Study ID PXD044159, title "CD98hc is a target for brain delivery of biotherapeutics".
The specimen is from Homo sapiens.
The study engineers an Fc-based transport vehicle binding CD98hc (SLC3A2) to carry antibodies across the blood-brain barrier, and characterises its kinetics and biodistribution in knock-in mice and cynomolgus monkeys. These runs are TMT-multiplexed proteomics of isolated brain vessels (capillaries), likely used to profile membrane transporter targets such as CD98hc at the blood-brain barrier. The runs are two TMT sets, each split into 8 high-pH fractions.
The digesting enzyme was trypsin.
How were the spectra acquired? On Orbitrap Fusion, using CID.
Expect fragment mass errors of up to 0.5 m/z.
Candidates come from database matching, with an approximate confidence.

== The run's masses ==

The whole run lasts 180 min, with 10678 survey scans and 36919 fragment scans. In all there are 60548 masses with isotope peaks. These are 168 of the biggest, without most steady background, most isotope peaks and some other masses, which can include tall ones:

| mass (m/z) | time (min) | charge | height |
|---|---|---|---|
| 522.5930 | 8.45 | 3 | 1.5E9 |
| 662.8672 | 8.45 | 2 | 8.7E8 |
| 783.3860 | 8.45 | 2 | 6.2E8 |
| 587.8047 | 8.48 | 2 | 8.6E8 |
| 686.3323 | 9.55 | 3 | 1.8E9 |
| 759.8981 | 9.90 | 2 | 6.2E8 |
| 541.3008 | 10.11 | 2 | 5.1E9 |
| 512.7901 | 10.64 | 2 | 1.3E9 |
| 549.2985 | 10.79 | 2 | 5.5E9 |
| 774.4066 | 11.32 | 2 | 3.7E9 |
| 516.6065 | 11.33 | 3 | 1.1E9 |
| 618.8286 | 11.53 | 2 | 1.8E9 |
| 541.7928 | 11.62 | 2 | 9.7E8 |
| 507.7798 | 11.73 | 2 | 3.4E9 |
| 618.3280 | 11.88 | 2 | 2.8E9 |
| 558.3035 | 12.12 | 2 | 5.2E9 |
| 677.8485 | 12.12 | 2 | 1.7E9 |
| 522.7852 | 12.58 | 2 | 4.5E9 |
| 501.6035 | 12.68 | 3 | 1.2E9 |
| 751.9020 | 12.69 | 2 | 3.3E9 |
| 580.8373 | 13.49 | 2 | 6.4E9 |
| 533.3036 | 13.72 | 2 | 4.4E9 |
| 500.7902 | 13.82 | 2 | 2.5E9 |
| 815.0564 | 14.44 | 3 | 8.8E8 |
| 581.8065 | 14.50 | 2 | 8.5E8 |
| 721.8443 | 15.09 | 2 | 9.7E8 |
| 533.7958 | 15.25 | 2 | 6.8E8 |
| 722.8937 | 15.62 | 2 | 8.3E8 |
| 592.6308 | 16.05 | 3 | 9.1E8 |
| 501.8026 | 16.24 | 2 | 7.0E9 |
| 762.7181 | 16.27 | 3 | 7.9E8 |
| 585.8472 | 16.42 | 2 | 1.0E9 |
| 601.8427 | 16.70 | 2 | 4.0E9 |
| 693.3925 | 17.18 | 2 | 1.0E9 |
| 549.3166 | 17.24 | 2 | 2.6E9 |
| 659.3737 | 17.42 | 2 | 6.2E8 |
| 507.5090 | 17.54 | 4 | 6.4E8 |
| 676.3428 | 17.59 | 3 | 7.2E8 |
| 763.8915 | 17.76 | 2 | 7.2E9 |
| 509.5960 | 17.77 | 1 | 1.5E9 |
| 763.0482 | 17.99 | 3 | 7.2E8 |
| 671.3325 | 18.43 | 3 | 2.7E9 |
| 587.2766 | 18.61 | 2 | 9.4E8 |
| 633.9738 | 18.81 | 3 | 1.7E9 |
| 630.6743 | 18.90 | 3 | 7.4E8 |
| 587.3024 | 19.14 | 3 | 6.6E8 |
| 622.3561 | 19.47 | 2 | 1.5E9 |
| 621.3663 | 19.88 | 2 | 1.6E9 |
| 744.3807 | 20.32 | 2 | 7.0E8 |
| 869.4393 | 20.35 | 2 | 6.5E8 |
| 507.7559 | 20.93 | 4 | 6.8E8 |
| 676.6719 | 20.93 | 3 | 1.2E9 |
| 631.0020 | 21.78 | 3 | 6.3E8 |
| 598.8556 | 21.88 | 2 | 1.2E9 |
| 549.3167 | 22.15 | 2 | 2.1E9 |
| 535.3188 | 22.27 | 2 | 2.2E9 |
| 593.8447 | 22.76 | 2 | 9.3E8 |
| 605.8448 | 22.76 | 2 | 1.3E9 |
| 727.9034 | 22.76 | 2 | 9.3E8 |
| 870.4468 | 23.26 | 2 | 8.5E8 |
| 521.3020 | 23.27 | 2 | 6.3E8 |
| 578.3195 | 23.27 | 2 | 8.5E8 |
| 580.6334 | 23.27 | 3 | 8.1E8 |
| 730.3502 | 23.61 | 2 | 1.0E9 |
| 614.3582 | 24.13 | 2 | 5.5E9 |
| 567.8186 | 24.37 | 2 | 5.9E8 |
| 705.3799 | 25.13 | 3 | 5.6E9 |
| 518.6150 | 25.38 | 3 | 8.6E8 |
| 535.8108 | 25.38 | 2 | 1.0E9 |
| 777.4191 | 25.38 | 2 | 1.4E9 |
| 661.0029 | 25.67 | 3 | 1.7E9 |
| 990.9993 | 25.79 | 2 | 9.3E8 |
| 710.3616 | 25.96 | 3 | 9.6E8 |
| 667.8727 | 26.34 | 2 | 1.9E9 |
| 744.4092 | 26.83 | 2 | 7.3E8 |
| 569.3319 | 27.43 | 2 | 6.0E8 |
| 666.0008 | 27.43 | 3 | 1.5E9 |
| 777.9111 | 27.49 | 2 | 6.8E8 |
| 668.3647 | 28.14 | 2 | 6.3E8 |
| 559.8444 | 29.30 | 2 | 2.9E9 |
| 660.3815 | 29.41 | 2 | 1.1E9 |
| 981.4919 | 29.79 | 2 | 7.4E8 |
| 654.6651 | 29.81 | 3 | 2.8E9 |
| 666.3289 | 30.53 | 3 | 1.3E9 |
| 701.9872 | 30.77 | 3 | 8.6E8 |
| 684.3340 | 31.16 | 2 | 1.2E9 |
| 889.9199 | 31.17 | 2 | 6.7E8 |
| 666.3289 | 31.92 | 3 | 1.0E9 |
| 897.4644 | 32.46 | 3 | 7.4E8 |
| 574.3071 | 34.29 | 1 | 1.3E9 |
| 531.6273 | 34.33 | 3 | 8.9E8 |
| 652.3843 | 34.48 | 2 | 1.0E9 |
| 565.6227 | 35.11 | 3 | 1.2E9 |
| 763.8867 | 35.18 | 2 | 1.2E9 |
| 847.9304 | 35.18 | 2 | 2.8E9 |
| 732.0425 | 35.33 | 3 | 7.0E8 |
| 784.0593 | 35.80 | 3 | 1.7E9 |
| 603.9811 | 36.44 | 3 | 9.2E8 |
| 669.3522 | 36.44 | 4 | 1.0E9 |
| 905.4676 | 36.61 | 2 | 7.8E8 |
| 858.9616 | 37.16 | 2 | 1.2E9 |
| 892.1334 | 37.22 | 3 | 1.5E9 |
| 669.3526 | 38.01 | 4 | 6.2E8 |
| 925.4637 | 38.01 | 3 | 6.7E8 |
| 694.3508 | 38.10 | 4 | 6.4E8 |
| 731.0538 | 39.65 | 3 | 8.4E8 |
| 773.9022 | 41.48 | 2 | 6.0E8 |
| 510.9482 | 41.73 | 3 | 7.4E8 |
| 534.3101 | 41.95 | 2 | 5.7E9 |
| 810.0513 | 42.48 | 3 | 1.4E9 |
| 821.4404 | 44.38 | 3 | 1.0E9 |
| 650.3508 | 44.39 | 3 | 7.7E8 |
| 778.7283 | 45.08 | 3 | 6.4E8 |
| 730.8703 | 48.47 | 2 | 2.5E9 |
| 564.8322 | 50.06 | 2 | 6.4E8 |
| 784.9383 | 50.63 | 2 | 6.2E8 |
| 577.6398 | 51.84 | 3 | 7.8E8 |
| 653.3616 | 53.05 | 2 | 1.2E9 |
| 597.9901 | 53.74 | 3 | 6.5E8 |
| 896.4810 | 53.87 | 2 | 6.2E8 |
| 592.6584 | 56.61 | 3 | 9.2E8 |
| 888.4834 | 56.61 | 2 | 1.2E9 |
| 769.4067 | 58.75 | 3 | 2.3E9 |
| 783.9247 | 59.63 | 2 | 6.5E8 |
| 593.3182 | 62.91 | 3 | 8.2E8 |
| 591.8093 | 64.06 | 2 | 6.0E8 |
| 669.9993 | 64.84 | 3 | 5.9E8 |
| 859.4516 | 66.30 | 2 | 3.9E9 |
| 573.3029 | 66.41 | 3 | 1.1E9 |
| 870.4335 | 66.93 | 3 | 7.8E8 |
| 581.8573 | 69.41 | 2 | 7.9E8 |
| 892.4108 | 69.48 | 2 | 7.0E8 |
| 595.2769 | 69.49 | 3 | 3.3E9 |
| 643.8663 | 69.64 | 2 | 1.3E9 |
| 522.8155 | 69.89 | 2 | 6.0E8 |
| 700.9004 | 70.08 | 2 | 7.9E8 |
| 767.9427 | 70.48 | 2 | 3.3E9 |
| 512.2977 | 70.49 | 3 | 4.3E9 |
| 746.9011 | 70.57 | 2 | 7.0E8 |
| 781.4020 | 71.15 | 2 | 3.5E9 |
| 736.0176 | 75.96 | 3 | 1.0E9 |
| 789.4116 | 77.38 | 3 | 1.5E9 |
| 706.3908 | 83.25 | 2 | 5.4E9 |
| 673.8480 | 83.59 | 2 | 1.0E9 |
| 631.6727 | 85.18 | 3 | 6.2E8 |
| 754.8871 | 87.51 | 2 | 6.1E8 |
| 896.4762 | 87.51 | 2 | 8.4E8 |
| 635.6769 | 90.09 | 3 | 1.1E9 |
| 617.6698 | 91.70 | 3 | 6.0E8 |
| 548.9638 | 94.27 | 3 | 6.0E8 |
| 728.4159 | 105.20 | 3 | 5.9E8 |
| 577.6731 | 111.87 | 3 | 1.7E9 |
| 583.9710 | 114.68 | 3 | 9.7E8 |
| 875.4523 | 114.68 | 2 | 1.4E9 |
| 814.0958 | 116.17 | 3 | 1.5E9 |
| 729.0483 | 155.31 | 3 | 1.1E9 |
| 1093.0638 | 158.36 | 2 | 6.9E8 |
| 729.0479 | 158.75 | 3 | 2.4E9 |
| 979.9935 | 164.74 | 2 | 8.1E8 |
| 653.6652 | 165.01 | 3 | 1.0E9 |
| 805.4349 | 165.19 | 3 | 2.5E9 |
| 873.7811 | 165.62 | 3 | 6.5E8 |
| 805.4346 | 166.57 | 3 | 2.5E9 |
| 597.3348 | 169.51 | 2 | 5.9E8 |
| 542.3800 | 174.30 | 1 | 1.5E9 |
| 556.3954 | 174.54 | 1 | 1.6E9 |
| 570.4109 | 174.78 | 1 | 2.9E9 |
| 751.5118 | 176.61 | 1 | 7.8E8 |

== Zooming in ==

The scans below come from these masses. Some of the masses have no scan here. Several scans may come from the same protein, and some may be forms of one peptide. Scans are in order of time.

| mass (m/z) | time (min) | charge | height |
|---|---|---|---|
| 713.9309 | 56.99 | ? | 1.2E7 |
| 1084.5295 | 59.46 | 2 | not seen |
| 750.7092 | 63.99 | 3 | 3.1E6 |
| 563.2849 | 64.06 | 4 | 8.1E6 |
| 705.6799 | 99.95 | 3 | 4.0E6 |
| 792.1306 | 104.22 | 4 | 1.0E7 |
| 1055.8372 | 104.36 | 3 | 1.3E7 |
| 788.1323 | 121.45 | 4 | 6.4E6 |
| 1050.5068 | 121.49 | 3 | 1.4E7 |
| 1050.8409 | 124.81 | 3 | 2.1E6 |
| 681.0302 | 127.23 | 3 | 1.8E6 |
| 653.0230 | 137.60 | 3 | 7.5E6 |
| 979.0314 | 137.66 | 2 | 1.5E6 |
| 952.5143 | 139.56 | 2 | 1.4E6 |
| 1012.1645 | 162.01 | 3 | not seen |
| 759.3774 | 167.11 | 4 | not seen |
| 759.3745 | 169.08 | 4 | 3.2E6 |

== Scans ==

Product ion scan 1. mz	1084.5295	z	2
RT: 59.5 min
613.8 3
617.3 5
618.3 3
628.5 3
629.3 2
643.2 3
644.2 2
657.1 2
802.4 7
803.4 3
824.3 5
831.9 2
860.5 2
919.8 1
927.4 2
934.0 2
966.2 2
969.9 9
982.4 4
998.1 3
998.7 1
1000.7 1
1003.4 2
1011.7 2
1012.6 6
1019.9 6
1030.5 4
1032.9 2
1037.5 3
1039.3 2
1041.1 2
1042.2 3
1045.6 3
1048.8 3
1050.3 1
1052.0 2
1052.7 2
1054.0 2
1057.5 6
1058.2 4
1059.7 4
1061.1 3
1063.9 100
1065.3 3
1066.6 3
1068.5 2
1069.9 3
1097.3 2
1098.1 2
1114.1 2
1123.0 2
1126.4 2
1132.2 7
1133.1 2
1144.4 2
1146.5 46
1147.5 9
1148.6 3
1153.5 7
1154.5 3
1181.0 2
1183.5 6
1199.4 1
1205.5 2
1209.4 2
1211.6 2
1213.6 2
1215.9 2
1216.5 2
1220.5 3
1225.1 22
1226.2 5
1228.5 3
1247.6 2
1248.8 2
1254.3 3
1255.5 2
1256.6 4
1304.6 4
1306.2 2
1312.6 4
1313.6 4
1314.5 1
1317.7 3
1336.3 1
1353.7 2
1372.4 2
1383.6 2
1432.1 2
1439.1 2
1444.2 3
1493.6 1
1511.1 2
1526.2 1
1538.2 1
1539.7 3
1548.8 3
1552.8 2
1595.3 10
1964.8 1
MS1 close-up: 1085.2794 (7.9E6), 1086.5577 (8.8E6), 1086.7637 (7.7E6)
Best candidate: no peptide assigned

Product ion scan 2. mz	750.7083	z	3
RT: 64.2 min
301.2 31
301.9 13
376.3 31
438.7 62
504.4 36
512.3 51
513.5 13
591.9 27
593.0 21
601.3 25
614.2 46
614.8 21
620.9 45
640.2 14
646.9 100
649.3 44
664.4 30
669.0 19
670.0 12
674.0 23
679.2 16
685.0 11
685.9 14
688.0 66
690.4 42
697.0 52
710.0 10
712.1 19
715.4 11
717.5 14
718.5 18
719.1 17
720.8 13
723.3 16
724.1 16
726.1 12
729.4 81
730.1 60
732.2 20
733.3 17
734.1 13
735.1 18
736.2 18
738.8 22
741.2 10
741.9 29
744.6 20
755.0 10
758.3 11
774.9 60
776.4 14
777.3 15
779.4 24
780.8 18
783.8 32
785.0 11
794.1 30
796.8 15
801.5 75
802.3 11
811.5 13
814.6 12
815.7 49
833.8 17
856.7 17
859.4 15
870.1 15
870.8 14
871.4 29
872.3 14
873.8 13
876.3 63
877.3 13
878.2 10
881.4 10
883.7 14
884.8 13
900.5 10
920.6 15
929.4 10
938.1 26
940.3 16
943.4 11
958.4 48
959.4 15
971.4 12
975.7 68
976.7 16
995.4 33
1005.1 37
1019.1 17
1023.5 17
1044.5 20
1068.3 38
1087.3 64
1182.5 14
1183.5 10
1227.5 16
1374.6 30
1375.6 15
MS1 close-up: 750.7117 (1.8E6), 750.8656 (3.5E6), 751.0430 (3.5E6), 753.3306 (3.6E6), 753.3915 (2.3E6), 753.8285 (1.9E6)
Best candidate: IQLEHHISPGDFPDC[Carbamidomethyl]QK[TMT6plex]
Reliability: 99%
Runners-up: none
Source protein: EH domain-containing protein 2 (EHD2, Q9NZN4)
Matched peaks: 646.9: y(9)^2+; 688.0: b(12)^2+; 876.3: y(5); 438.7: y(5)^2+; 512.3: y(6)^2+; 815.7: y(12)^2+; 958.4: b(8); 614.2: b(11)^2+; 690.4: y(10)^2+; 1005.1: y(15)^2+; 504.4: y(2); 376.3: y(1); 664.4: y(3); 794.1: b(14)^2+; 1374.6: b(12); 871.4: b(7); 938.1: b(16)^2+; 779.4: y(4); 1023.5: y(6); 1227.5: b(11); 1375.6: b(12) isotope; 959.4: b(8) isotope; 872.3: b(7) isotope; 877.3: y(5) isotope; 873.8: b(15)^2+; 758.3: b(6)

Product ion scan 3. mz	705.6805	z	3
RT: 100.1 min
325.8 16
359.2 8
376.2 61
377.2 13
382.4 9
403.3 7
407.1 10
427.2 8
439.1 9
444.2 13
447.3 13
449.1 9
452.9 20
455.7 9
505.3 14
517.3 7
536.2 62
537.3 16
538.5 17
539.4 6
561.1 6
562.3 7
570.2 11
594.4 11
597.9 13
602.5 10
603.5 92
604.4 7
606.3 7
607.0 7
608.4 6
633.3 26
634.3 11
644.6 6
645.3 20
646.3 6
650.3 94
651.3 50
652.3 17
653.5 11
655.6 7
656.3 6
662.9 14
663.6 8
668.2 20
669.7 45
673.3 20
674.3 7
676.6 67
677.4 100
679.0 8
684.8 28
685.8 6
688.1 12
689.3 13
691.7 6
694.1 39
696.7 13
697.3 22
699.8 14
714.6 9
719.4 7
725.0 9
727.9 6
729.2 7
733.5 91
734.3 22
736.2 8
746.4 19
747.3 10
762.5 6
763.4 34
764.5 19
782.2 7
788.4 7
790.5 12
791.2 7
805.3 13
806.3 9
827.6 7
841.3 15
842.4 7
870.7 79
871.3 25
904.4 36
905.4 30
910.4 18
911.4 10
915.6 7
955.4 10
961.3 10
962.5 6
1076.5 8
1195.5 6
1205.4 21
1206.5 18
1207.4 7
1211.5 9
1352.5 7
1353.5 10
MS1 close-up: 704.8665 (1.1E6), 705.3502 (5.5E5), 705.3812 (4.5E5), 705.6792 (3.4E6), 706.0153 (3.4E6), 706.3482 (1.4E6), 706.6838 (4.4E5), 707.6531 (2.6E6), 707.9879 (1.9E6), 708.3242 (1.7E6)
Best candidate: [TMT6plex]-ESAQC[Carbamidomethyl]VGDEFLNC[Carbamidomethyl]K[TMT6plex]
Reliability: 99%
Runners-up: none
Source protein: Sorting nexin-8 (SNX8, Q9Y5X2)
Matched peaks: 650.3: y(3); 603.5: b(9)^2+; 733.5: b(11)^2+; 870.7: b(13)^2+; 676.6: b(10)^2+; 536.2: y(2); 376.2: y(1); 651.3: y(3) isotope; 904.4: b(6); 763.4: y(4); 633.3: y(3)-17; 1205.4: b(9); 645.3: b(4); 746.4: y(4)-17; 764.5: y(4) isotope; 910.4: y(5); 1206.5: b(9) isotope; 325.8: y(3)^2+; 537.3: y(2) isotope; 699.8: p-18^3+; 805.3: b(5); 377.2: y(1) isotope; 790.5: b(12)^2+; 634.3: y(3)-17 isotope; 594.4: b(9)-18^2+; 911.4: y(5) isotope; 961.3: b(7); 747.3: y(4)-17 isotope; 1211.5: y(8); 455.7: y(5)^2+; 382.4: y(4)^2+; 1076.5: b(8); 359.2: b(1); 1352.5: b(10); 517.3: b(3); 606.3: y(8)^2+; 646.3: b(4) isotope

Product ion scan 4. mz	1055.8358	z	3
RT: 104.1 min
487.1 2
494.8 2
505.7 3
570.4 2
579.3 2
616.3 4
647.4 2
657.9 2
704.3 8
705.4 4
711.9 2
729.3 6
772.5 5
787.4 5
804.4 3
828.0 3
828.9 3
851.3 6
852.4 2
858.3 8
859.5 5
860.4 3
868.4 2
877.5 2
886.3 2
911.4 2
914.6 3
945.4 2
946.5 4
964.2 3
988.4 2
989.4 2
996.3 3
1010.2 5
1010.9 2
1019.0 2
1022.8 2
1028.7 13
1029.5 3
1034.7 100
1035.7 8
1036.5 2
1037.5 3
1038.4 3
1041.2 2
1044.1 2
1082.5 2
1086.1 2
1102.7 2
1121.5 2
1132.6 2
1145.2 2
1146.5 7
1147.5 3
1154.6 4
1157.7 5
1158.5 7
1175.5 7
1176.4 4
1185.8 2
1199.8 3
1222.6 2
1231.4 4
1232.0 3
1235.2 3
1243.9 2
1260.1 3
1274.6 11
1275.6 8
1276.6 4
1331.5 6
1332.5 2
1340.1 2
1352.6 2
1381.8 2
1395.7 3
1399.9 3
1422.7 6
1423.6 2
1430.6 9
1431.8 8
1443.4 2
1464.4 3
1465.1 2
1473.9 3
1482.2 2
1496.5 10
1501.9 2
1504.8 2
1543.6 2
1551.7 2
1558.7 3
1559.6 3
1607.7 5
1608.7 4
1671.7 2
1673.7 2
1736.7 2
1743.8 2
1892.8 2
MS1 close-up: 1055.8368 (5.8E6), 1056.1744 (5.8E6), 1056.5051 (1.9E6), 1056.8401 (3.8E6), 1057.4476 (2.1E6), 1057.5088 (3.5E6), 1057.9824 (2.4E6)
Best candidate: [TMT6plex]-QEELESTEVGVQGGAFEGTHM[Oxidation]GPFVER
Reliability: 99%
Runners-up: none
Source protein: EH domain-containing protein 2 (EHD2, Q9NZN4)
Matched peaks: 1274.6: b(9); 1496.5: b(26)^2+; 1430.6: b(11); 858.3: b(5); 704.3: y(6); 1175.5: b(8); 1146.5: y(10); 1331.5: b(10); 729.3: b(4); 851.3: y(7); 859.5: b(5) isotope; 1607.7: y(15); 705.4: y(6) isotope; 1608.7: y(15) isotope; 616.3: b(3); 1176.4: b(8) isotope; 1154.6: y(22)^2+; 1260.1: b(22)^2+; 1558.7: b(12); 804.4: y(15)^2+; 1559.6: b(12) isotope; 1743.8: b(15); 868.4: y(16)^2+; 1332.5: b(10) isotope; 945.4: b(6); 988.4: y(8); 852.4: y(7) isotope

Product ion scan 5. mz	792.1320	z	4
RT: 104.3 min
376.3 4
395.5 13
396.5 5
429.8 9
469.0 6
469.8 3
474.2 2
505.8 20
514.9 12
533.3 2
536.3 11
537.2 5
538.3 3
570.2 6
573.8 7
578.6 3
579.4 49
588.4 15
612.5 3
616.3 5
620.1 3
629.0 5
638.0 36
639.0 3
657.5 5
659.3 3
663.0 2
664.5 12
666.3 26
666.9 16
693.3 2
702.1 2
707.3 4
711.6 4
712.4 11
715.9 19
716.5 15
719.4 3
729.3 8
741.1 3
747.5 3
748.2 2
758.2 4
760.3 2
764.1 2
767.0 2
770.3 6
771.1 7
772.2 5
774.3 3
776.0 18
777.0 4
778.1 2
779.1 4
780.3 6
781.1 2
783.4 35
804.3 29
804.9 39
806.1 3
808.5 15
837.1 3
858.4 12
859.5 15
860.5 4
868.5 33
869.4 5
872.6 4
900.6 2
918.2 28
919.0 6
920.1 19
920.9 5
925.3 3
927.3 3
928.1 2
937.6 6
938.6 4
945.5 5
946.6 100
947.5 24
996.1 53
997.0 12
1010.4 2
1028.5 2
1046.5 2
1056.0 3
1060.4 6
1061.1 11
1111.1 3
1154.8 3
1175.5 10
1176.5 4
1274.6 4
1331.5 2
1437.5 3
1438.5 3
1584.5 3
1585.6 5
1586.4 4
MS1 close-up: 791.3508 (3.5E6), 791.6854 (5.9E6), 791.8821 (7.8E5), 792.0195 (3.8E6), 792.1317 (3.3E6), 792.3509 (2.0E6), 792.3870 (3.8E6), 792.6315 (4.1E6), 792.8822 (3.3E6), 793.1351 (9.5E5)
Same neutral mass as scan 4, at another charge and at about the same time. The peaks in common include scan 4's b(3), b(4), b(5), b(6), b(8), b(9), y(15)^2+ and y(16)^2+.
Best candidate: [TMT6plex]-QEELESTEVGVQGGAFEGTHM[Oxidation]GPFVER
Reliability: 99%
Runners-up: none
Source protein: EH domain-containing protein 2 (EHD2, Q9NZN4)
Matched peaks: 946.6: y(18)^2+; 996.1: y(19)^2+; 579.4: y(16)^3+; 638.0: b(9)^2+; 868.5: y(16)^2+; 804.3: y(15)^2+; 918.2: y(17)^2+; 715.9: b(11)^2+; 776.0: y(14)^2+; 588.4: a(3) or b(8)^2+; 859.5: y(16)-18^2+; 808.5: b(13)^2+; 858.4: b(5); 664.5: y(19)^3+; 1175.5: b(8); 429.8: b(5)^2+; 729.3: b(4); 616.3: b(3); 945.5: b(6); 1176.5: b(8) isotope; 872.6: b(15)^2+; 1274.6: b(9); 1111.1: y(21)^2+; 747.5: y(13)^2+; 837.1: b(14)^2+; 533.3: y(4)-17; 1046.5: b(7)

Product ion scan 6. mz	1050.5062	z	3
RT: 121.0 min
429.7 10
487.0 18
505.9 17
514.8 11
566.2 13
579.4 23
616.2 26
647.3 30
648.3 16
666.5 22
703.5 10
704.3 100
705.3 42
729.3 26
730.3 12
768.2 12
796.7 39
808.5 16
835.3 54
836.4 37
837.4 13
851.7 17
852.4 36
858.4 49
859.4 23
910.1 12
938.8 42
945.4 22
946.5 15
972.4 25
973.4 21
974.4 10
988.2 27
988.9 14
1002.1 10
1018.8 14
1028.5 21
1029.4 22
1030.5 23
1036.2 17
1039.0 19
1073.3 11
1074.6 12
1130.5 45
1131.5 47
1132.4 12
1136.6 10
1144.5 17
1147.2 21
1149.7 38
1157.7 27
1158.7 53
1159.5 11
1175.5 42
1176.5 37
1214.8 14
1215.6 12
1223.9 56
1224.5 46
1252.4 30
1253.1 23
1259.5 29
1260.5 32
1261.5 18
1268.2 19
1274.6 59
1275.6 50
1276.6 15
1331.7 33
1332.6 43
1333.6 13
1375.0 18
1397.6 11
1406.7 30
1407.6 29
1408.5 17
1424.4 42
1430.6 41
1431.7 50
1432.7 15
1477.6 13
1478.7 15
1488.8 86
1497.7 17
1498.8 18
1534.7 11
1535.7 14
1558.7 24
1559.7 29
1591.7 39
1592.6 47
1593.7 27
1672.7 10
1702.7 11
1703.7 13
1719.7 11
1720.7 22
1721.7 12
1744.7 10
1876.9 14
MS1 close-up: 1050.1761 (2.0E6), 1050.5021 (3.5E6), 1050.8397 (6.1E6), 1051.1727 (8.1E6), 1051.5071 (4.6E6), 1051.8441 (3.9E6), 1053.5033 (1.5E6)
Relative to scan 4, the neutral mass is about 15.99 Da lighter. Shared peaks include scan 4's b(5), b(6), b(8), b(9), b(10), b(11), b(12) and y(6). Moved by the same mass, divided by the ion's charge: scan 4's b(22)^2+ to 1252.4, y(7) to 835.3, y(8) to 972.4, y(10) to 1130.5, y(15) to 1591.7.
Best candidate: [TMT6plex]-QEELESTEVGVQGGAFEGTHMGPFVER
Reliability: 99%
Runners-up: none
Source protein: EH domain-containing protein 2 (EHD2, Q9NZN4)
Matched peaks: 704.3: y(6); 1274.6: b(9); 1223.9: b(21)^2+; 835.3: y(7); 1275.6: b(9) isotope; 858.4: b(5); 1592.6: y(15) isotope; 1130.5: y(10); 705.3: y(6) isotope; 938.8: y(18)^2+; 1175.5: b(8); 1430.6: b(11); 796.7: y(15)^2+; 1591.7: y(15); 836.4: y(7) isotope; 1176.5: b(8) isotope; 1331.7: b(10); 647.3: y(5); 1252.4: b(22)^2+; 1406.7: y(12); 1259.5: y(11); 1407.6: y(12) isotope; 1559.7: b(12) isotope; 988.2: y(19)^2+; 729.3: b(4); 616.2: b(3); 972.4: y(8); 1558.7: b(12); 859.4: b(5) isotope; 1029.4: b(7)-17; 945.4: b(6); 1028.5: b(7)-18; 1039.0: b(18)^2+; 808.5: b(13)^2+; 648.3: y(5) isotope; 946.5: b(6) isotope; 1478.7: y(13) isotope; 1477.6: y(13); 910.1: y(17)^2+; 730.3: b(4) isotope; 1073.3: y(9); 1719.7: y(16); 1534.7: y(14); 1672.7: b(14)

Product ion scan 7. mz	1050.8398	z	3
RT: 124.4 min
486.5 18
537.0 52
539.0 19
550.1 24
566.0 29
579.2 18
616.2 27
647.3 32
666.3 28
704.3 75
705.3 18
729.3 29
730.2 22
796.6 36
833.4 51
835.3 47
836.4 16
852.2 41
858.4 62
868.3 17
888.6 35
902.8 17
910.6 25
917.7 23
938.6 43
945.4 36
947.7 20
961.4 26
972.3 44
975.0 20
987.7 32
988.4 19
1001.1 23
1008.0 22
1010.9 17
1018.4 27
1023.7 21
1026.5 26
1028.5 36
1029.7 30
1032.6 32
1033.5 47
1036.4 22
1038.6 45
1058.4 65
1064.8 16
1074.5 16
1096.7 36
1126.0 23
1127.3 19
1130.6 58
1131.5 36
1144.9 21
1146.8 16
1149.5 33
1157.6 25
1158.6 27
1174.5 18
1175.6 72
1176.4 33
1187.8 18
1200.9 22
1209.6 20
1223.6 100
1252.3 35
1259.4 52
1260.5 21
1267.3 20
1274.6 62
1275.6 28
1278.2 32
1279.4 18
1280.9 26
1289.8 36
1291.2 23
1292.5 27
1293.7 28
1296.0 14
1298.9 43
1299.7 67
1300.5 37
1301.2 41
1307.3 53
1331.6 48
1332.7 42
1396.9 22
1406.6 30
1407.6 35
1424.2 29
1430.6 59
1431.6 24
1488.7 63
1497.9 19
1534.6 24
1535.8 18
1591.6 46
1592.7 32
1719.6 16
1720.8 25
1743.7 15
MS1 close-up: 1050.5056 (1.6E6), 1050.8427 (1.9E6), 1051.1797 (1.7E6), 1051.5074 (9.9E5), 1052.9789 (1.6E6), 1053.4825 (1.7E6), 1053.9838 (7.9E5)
Best candidate: [TMT6plex]-QEELESTEVGVQGGAFEGTHMGPFVER selected as M+1
Reliability: 60%
Runners-up: [TMT6plex]-QEELESTEVGVQ[Deamidated]GGAFEGTHMGPFVER, probability 20%; none of these, probability 20%
The extra dalton could be deamidation or an isotope peak.
Source protein: EH domain-containing protein 2 (EHD2, Q9NZN4), if the peptide is right
Matched peaks (top candidate): 1223.6: b(21)^2+; 704.3: y(6); 1175.6: b(8); 1488.7: b(26)^2+; 858.4: b(5); 1274.6: b(9); 1430.6: b(11); 1130.6: y(10); 1259.4: y(11); 1331.6: b(10); 835.3: y(7); 1591.6: y(15); 972.3: y(8); 938.6: y(18)^2+; 1332.7: b(10) isotope; 1131.5: y(10) isotope; 945.4: b(6); 796.6: y(15)^2+; 888.6: y(25)^3+; 1252.3: b(22)^2+; 1176.4: b(8) isotope; 1592.7: y(15) isotope; 647.3: y(5); 1406.6: y(12); 566.0: y(10)^2+; 729.3: b(4); 1275.6: b(9) isotope; 616.2: b(3); 550.1: y(4); 1534.6: y(14); 1431.6: b(11) isotope; 1396.9: y(26)^2+; 1260.5: y(11) isotope; 988.4: y(19)^2+; 705.3: y(6) isotope; 1535.8: y(14) isotope; 1010.9: b(17)^2+; 1719.6: y(16); 1146.8: y(22)^2+; 836.4: y(7) isotope; 1743.7: b(15)

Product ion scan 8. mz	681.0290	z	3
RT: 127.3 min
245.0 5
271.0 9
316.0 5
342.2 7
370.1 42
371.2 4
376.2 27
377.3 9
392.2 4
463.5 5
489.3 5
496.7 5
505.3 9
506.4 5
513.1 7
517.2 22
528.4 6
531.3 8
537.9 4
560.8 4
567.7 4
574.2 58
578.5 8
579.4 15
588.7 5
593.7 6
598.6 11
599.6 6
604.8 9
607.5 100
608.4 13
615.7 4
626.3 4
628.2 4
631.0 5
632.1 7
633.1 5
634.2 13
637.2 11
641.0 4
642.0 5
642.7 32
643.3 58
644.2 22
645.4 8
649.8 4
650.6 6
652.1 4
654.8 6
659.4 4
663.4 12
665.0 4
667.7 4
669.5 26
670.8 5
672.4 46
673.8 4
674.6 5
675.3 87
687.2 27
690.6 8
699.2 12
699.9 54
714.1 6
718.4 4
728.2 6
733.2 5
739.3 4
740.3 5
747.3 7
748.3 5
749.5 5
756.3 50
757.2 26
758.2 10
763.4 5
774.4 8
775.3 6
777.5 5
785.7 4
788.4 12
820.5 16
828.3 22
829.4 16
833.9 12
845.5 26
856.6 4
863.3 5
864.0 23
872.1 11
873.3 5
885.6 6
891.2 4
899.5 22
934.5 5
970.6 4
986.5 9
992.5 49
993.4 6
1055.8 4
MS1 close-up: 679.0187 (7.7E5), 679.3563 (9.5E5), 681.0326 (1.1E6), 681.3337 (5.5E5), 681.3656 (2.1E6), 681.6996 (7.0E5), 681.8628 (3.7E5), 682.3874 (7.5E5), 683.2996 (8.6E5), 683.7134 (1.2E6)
Best candidate: unknown

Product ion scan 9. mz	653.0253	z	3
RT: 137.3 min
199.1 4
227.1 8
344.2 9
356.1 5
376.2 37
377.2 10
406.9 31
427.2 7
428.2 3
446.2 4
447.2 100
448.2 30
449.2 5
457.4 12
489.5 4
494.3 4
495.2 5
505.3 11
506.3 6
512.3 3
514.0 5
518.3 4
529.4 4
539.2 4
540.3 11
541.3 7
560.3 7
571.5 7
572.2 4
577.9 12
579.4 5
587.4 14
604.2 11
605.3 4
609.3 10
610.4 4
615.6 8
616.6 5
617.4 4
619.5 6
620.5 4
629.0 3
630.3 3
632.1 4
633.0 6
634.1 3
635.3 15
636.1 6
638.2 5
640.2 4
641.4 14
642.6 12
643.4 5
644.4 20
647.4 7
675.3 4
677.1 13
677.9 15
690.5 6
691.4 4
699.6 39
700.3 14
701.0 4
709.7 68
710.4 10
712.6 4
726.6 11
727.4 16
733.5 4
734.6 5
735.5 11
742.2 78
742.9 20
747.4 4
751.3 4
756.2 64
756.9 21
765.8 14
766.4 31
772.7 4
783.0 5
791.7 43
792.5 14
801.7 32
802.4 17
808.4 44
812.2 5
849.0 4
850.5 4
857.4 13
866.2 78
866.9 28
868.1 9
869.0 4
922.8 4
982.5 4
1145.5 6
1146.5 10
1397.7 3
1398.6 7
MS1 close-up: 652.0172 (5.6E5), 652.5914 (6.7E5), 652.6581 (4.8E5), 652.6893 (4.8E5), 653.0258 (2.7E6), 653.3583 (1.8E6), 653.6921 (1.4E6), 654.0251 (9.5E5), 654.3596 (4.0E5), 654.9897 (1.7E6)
Best candidate: LLEALDEM[Oxidation]LTHDIAK[TMT6plex]
Reliability: 99%
Runners-up: none
Source protein: EH domain-containing protein 2 (EHD2, Q9NZN4)
Matched peaks: 447.2: y(2); 866.2: y(13)^2+; 709.7: y(10)^2+; 756.2: b(13)^2+; 791.7: b(14)^2+; 699.6: b(12)^2+; 376.2: y(1); 801.7: y(12)^2+; 406.9: y(5)^2+; 448.2: y(2) isotope; 756.9: y(11)-18^2+; 587.4: y(8)^2+; 765.8: y(11)^2+; 577.9: y(13)^3+; 457.4: b(8)-18^2+ or y(6)^2+; 540.3: b(5); 377.2: y(1) isotope; 227.1: b(2); 427.2: b(4); 560.3: y(3); 1145.5: b(10); 356.1: b(3); 199.1: a(2); 1397.7: b(12)

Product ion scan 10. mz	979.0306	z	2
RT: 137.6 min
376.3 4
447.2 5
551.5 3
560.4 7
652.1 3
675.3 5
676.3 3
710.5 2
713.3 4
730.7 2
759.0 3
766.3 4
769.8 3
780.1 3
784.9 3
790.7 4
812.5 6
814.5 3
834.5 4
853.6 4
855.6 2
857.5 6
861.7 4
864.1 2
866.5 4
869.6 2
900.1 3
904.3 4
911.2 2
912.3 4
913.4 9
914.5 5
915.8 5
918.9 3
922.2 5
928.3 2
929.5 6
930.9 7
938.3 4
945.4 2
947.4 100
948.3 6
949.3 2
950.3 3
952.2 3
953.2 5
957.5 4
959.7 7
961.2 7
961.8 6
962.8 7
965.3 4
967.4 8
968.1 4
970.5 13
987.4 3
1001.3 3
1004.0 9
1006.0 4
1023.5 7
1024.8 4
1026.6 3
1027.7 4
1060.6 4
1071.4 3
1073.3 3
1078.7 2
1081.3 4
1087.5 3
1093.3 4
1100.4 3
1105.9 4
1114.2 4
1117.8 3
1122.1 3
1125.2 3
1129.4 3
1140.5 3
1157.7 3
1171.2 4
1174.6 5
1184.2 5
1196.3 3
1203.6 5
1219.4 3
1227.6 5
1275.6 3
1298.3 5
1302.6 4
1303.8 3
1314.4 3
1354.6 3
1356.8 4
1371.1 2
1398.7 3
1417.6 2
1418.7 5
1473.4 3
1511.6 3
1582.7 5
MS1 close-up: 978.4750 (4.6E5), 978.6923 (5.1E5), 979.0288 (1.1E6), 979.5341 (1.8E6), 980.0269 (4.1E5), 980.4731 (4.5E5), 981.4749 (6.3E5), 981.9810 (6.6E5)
Same neutral mass as scan 9, at another charge and at about the same time. Recurring here: that scan's y(1), y(2) and y(3).
Best candidate: LLEALDEM[Oxidation]LTHDIAK[TMT6plex]
Reliability: 90%
Runners-up: none
Source protein: EH domain-containing protein 2 (EHD2, Q9NZN4)
Matched peaks: 913.4: y(6) or b(8)-18; 560.4: y(3); 812.5: y(5); 447.2: y(2); 675.3: y(4); 376.3: y(1); 1302.6: y(9); 1417.6: y(10)

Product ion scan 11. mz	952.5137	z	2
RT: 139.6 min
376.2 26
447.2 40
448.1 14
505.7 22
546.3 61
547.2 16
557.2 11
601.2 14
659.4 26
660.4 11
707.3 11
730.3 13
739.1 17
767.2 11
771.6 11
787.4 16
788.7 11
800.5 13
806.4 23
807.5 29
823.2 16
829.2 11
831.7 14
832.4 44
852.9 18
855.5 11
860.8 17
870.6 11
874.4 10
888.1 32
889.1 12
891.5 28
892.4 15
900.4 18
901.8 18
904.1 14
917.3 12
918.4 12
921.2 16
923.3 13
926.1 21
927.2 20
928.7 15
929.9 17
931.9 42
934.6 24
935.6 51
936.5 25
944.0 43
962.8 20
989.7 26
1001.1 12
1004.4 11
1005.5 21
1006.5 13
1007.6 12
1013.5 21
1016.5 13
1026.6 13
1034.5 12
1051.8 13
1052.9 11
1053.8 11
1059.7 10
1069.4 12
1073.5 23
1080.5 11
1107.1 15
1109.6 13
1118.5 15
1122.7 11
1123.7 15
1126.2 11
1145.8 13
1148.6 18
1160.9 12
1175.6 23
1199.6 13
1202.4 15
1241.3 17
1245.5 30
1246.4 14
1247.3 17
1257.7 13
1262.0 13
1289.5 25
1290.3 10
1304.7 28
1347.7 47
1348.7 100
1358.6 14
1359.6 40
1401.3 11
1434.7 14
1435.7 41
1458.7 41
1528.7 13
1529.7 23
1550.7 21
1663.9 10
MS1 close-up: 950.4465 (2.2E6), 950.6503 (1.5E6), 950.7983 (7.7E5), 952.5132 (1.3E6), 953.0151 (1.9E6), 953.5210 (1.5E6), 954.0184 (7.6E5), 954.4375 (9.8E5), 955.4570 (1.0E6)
Best candidate: LQLDSPEDAEFIVAK[TMT6plex]
Reliability: 99%
Runners-up: none
Source protein: 26S proteasome non-ATPase regulatory subunit 3 (PSMD3, O43242)
Matched peaks: 546.3: y(3); 935.6: y(6); 1347.7: y(10); 832.4: y(13)^2+; 447.2: y(2); 1245.5: b(11); 376.2: y(1); 659.4: y(4); 936.5: y(6) isotope; 806.4: y(5); 547.2: y(3) isotope; 1434.7: y(11); 1246.4: b(11) isotope; 1358.6: b(12); 448.1: y(2) isotope; 1006.5: y(7); 1528.7: b(14); 1080.5: b(10)-18; 557.2: b(5); 660.4: y(4) isotope

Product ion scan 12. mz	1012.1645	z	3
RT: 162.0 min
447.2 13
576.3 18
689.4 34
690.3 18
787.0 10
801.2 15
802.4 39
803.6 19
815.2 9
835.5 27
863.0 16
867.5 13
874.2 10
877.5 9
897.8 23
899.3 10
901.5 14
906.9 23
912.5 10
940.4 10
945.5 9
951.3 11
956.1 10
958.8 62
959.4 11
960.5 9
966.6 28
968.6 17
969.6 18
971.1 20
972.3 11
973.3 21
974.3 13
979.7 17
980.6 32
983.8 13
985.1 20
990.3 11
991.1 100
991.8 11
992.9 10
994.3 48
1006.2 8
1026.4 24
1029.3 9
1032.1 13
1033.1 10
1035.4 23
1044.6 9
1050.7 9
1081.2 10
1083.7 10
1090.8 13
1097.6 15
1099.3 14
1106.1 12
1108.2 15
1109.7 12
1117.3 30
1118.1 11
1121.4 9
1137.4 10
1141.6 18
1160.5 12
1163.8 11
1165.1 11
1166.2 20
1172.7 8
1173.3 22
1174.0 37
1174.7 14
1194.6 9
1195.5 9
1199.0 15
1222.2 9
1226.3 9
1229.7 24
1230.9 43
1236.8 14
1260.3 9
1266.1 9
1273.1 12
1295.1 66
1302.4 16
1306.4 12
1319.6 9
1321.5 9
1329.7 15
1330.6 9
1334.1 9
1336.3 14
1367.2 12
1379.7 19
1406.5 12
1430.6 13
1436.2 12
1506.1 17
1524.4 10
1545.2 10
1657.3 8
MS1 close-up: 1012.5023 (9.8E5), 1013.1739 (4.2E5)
Best candidate: LSDVDRDGM[Oxidation]LDDEEFALASHLIEAK[TMT6plex]
Reliability: 99%
Runners-up: none
Source protein: EH domain-containing protein 2 (EHD2, Q9NZN4)
Matched peaks: 958.8: y(15)^2+; 802.4: y(5); 1174.0: b(21)^2+; 689.4: y(4); 1117.3: b(20)^2+ or y(18)^2+; 1026.4: y(7); 803.6: y(5) isotope; 576.3: y(3); 969.6: b(17)^2+; 690.3: y(4) isotope; 801.2: b(7); 1097.6: y(8); 901.5: y(14)^2+; 447.2: y(2); 877.5: b(15)^2+

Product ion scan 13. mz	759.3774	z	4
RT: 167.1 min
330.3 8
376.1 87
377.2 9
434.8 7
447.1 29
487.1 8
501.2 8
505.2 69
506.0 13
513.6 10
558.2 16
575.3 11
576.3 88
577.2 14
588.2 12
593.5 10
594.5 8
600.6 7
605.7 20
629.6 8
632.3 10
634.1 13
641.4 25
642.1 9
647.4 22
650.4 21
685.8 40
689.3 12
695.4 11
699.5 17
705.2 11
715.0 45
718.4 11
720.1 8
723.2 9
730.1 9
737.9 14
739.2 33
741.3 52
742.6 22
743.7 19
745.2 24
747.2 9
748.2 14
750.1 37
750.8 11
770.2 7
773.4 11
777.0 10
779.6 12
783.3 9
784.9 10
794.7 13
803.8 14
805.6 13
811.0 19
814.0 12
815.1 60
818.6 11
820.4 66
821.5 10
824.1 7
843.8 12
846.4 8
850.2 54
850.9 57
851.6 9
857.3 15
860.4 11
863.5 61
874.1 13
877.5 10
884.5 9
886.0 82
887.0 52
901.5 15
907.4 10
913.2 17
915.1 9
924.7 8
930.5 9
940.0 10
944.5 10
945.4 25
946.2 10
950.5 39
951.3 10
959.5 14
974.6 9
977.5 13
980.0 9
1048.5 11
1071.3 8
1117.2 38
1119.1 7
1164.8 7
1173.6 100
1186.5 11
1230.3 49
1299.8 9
Same neutral mass as scan 12, at another charge, but 5 min later. Recurring here: scan 12's b(15)^2+, b(21)^2+, y(2), y(3), y(4) and y(14)^2+.
Best candidate: LSDVDRDGM[Oxidation]LDDEEFALASHLIEAK[TMT6plex]
Reliability: 99%
Runners-up: none
Source protein: EH domain-containing protein 2 (EHD2, Q9NZN4)
Matched peaks: 1173.6: b(21)^2+; 576.3: y(3); 376.1: y(1); 820.4: b(22)^3+; 863.5: b(23)^3+; 1230.3: b(22)^2+; 715.0: y(11)^2+; 1117.2: b(20)^2+; 739.2: b(13)^2+; 447.1: y(2); 558.2: y(3)-18; 901.5: y(14)^2+; 803.8: b(14)^2+; 577.2: y(3) isotope; 779.6: y(12)^2+; 843.8: y(13)^2+; 689.3: y(4); 1048.5: b(19)^2+; 877.5: b(15)^2+; 377.2: y(1) isotope; 770.2: y(12)-18^2+

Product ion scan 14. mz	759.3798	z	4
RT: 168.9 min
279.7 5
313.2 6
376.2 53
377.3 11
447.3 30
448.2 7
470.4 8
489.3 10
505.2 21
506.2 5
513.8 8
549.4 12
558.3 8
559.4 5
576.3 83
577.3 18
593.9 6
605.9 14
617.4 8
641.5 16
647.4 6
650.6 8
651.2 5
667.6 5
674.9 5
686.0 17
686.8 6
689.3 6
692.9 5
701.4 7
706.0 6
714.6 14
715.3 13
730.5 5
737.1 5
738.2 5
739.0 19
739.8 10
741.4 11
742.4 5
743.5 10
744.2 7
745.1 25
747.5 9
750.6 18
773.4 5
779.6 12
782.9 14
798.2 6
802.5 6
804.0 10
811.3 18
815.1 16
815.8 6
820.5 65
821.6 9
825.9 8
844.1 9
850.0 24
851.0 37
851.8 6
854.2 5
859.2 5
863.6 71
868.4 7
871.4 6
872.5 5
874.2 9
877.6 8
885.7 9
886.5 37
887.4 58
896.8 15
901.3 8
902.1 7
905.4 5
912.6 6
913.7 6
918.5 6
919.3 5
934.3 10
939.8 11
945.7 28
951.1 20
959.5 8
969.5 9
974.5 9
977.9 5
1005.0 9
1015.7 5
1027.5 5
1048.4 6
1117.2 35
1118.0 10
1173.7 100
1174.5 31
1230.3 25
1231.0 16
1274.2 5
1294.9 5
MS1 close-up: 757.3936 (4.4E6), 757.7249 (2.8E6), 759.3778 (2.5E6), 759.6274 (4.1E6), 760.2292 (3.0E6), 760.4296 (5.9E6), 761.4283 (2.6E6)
The same precursor as scan 13, but 2 min later. Recurring here: that scan's b(22)^3+, b(23)^3+, y(1), y(2), y(3), y(4), y(12)^2+ and y(13)^2+.
Best candidate: LSDVDRDGM[Oxidation]LDDEEFALASHLIEAK[TMT6plex]
Reliability: 99%
Runners-up: none
Source protein: EH domain-containing protein 2 (EHD2, Q9NZN4)
Matched peaks: 1173.7: b(21)^2+; 576.3: y(3); 863.6: b(23)^3+; 820.5: b(22)^3+; 887.4: b(24)^3+; 376.2: y(1); 1117.2: b(20)^2+; 447.3: y(2); 945.7: y(23)^3+; 1230.3: b(22)^2+; 577.3: y(3) isotope; 641.5: y(10)^2+; 605.9: y(9)^2+; 782.9: b(21)^3+; 549.4: y(8)^2+; 779.6: y(12)^2+; 377.3: y(1) isotope; 804.0: b(14)^2+; 844.1: y(13)^2+; 974.5: y(24)^3+; 969.5: b(17)^2+; 874.2: y(21)^3+; 1005.0: b(18)^2+; 617.4: b(11)^2+; 513.8: y(7)^2+; 558.3: y(3)-18; 470.4: y(6)^2+; 448.2: y(2) isotope; 689.3: y(4); 802.5: y(5); 674.9: b(12)^2+; 1015.7: y(16)^2+

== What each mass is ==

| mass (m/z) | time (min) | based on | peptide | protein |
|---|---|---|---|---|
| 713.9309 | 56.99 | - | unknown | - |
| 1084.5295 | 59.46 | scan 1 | unknown | - |
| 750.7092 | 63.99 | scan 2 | IQLEHHISPGDFPDC[Carbamidomethyl]QK[TMT6plex] | EHD2 |
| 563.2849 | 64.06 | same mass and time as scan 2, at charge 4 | IQLEHHISPGDFPDC[Carbamidomethyl]QK[TMT6plex] | EHD2 |
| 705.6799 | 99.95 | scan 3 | [TMT6plex]-ESAQC[Carbamidomethyl]VGDEFLNC[Carbamidomethyl]K[TMT6plex] | SNX8 |
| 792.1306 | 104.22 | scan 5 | [TMT6plex]-QEELESTEVGVQGGAFEGTHM[Oxidation]GPFVER | EHD2 |
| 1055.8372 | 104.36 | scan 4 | [TMT6plex]-QEELESTEVGVQGGAFEGTHM[Oxidation]GPFVER | EHD2 |
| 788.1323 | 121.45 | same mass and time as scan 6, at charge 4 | [TMT6plex]-QEELESTEVGVQGGAFEGTHMGPFVER | EHD2 |
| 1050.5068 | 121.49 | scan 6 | [TMT6plex]-QEELESTEVGVQGGAFEGTHMGPFVER | EHD2 |
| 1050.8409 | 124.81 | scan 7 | [TMT6plex]-QEELESTEVGVQGGAFEGTHMGPFVER selected as M+1 (uncertain) | EHD2, if the peptide is right |
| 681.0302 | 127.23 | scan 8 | unknown | - |
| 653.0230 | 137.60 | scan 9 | LLEALDEM[Oxidation]LTHDIAK[TMT6plex] | EHD2 |
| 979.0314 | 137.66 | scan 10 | LLEALDEM[Oxidation]LTHDIAK[TMT6plex] | EHD2 |
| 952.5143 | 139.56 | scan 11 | LQLDSPEDAEFIVAK[TMT6plex] | PSMD3 |
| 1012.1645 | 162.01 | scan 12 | LSDVDRDGM[Oxidation]LDDEEFALASHLIEAK[TMT6plex] | EHD2 |
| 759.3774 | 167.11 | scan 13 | LSDVDRDGM[Oxidation]LDDEEFALASHLIEAK[TMT6plex] | EHD2 |
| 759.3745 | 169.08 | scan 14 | LSDVDRDGM[Oxidation]LDDEEFALASHLIEAK[TMT6plex] | EHD2 |

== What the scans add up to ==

- Scans 2, 4, 5, 6, 9, 10, 12, 13 and 14: 4 peptides of EH domain-containing protein 2 (EHD2, Q9NZN4). These scans cover residues 342-358, 378-392, 399-425 and 492-516 of its 543 residues. Scan 7 may belong here too.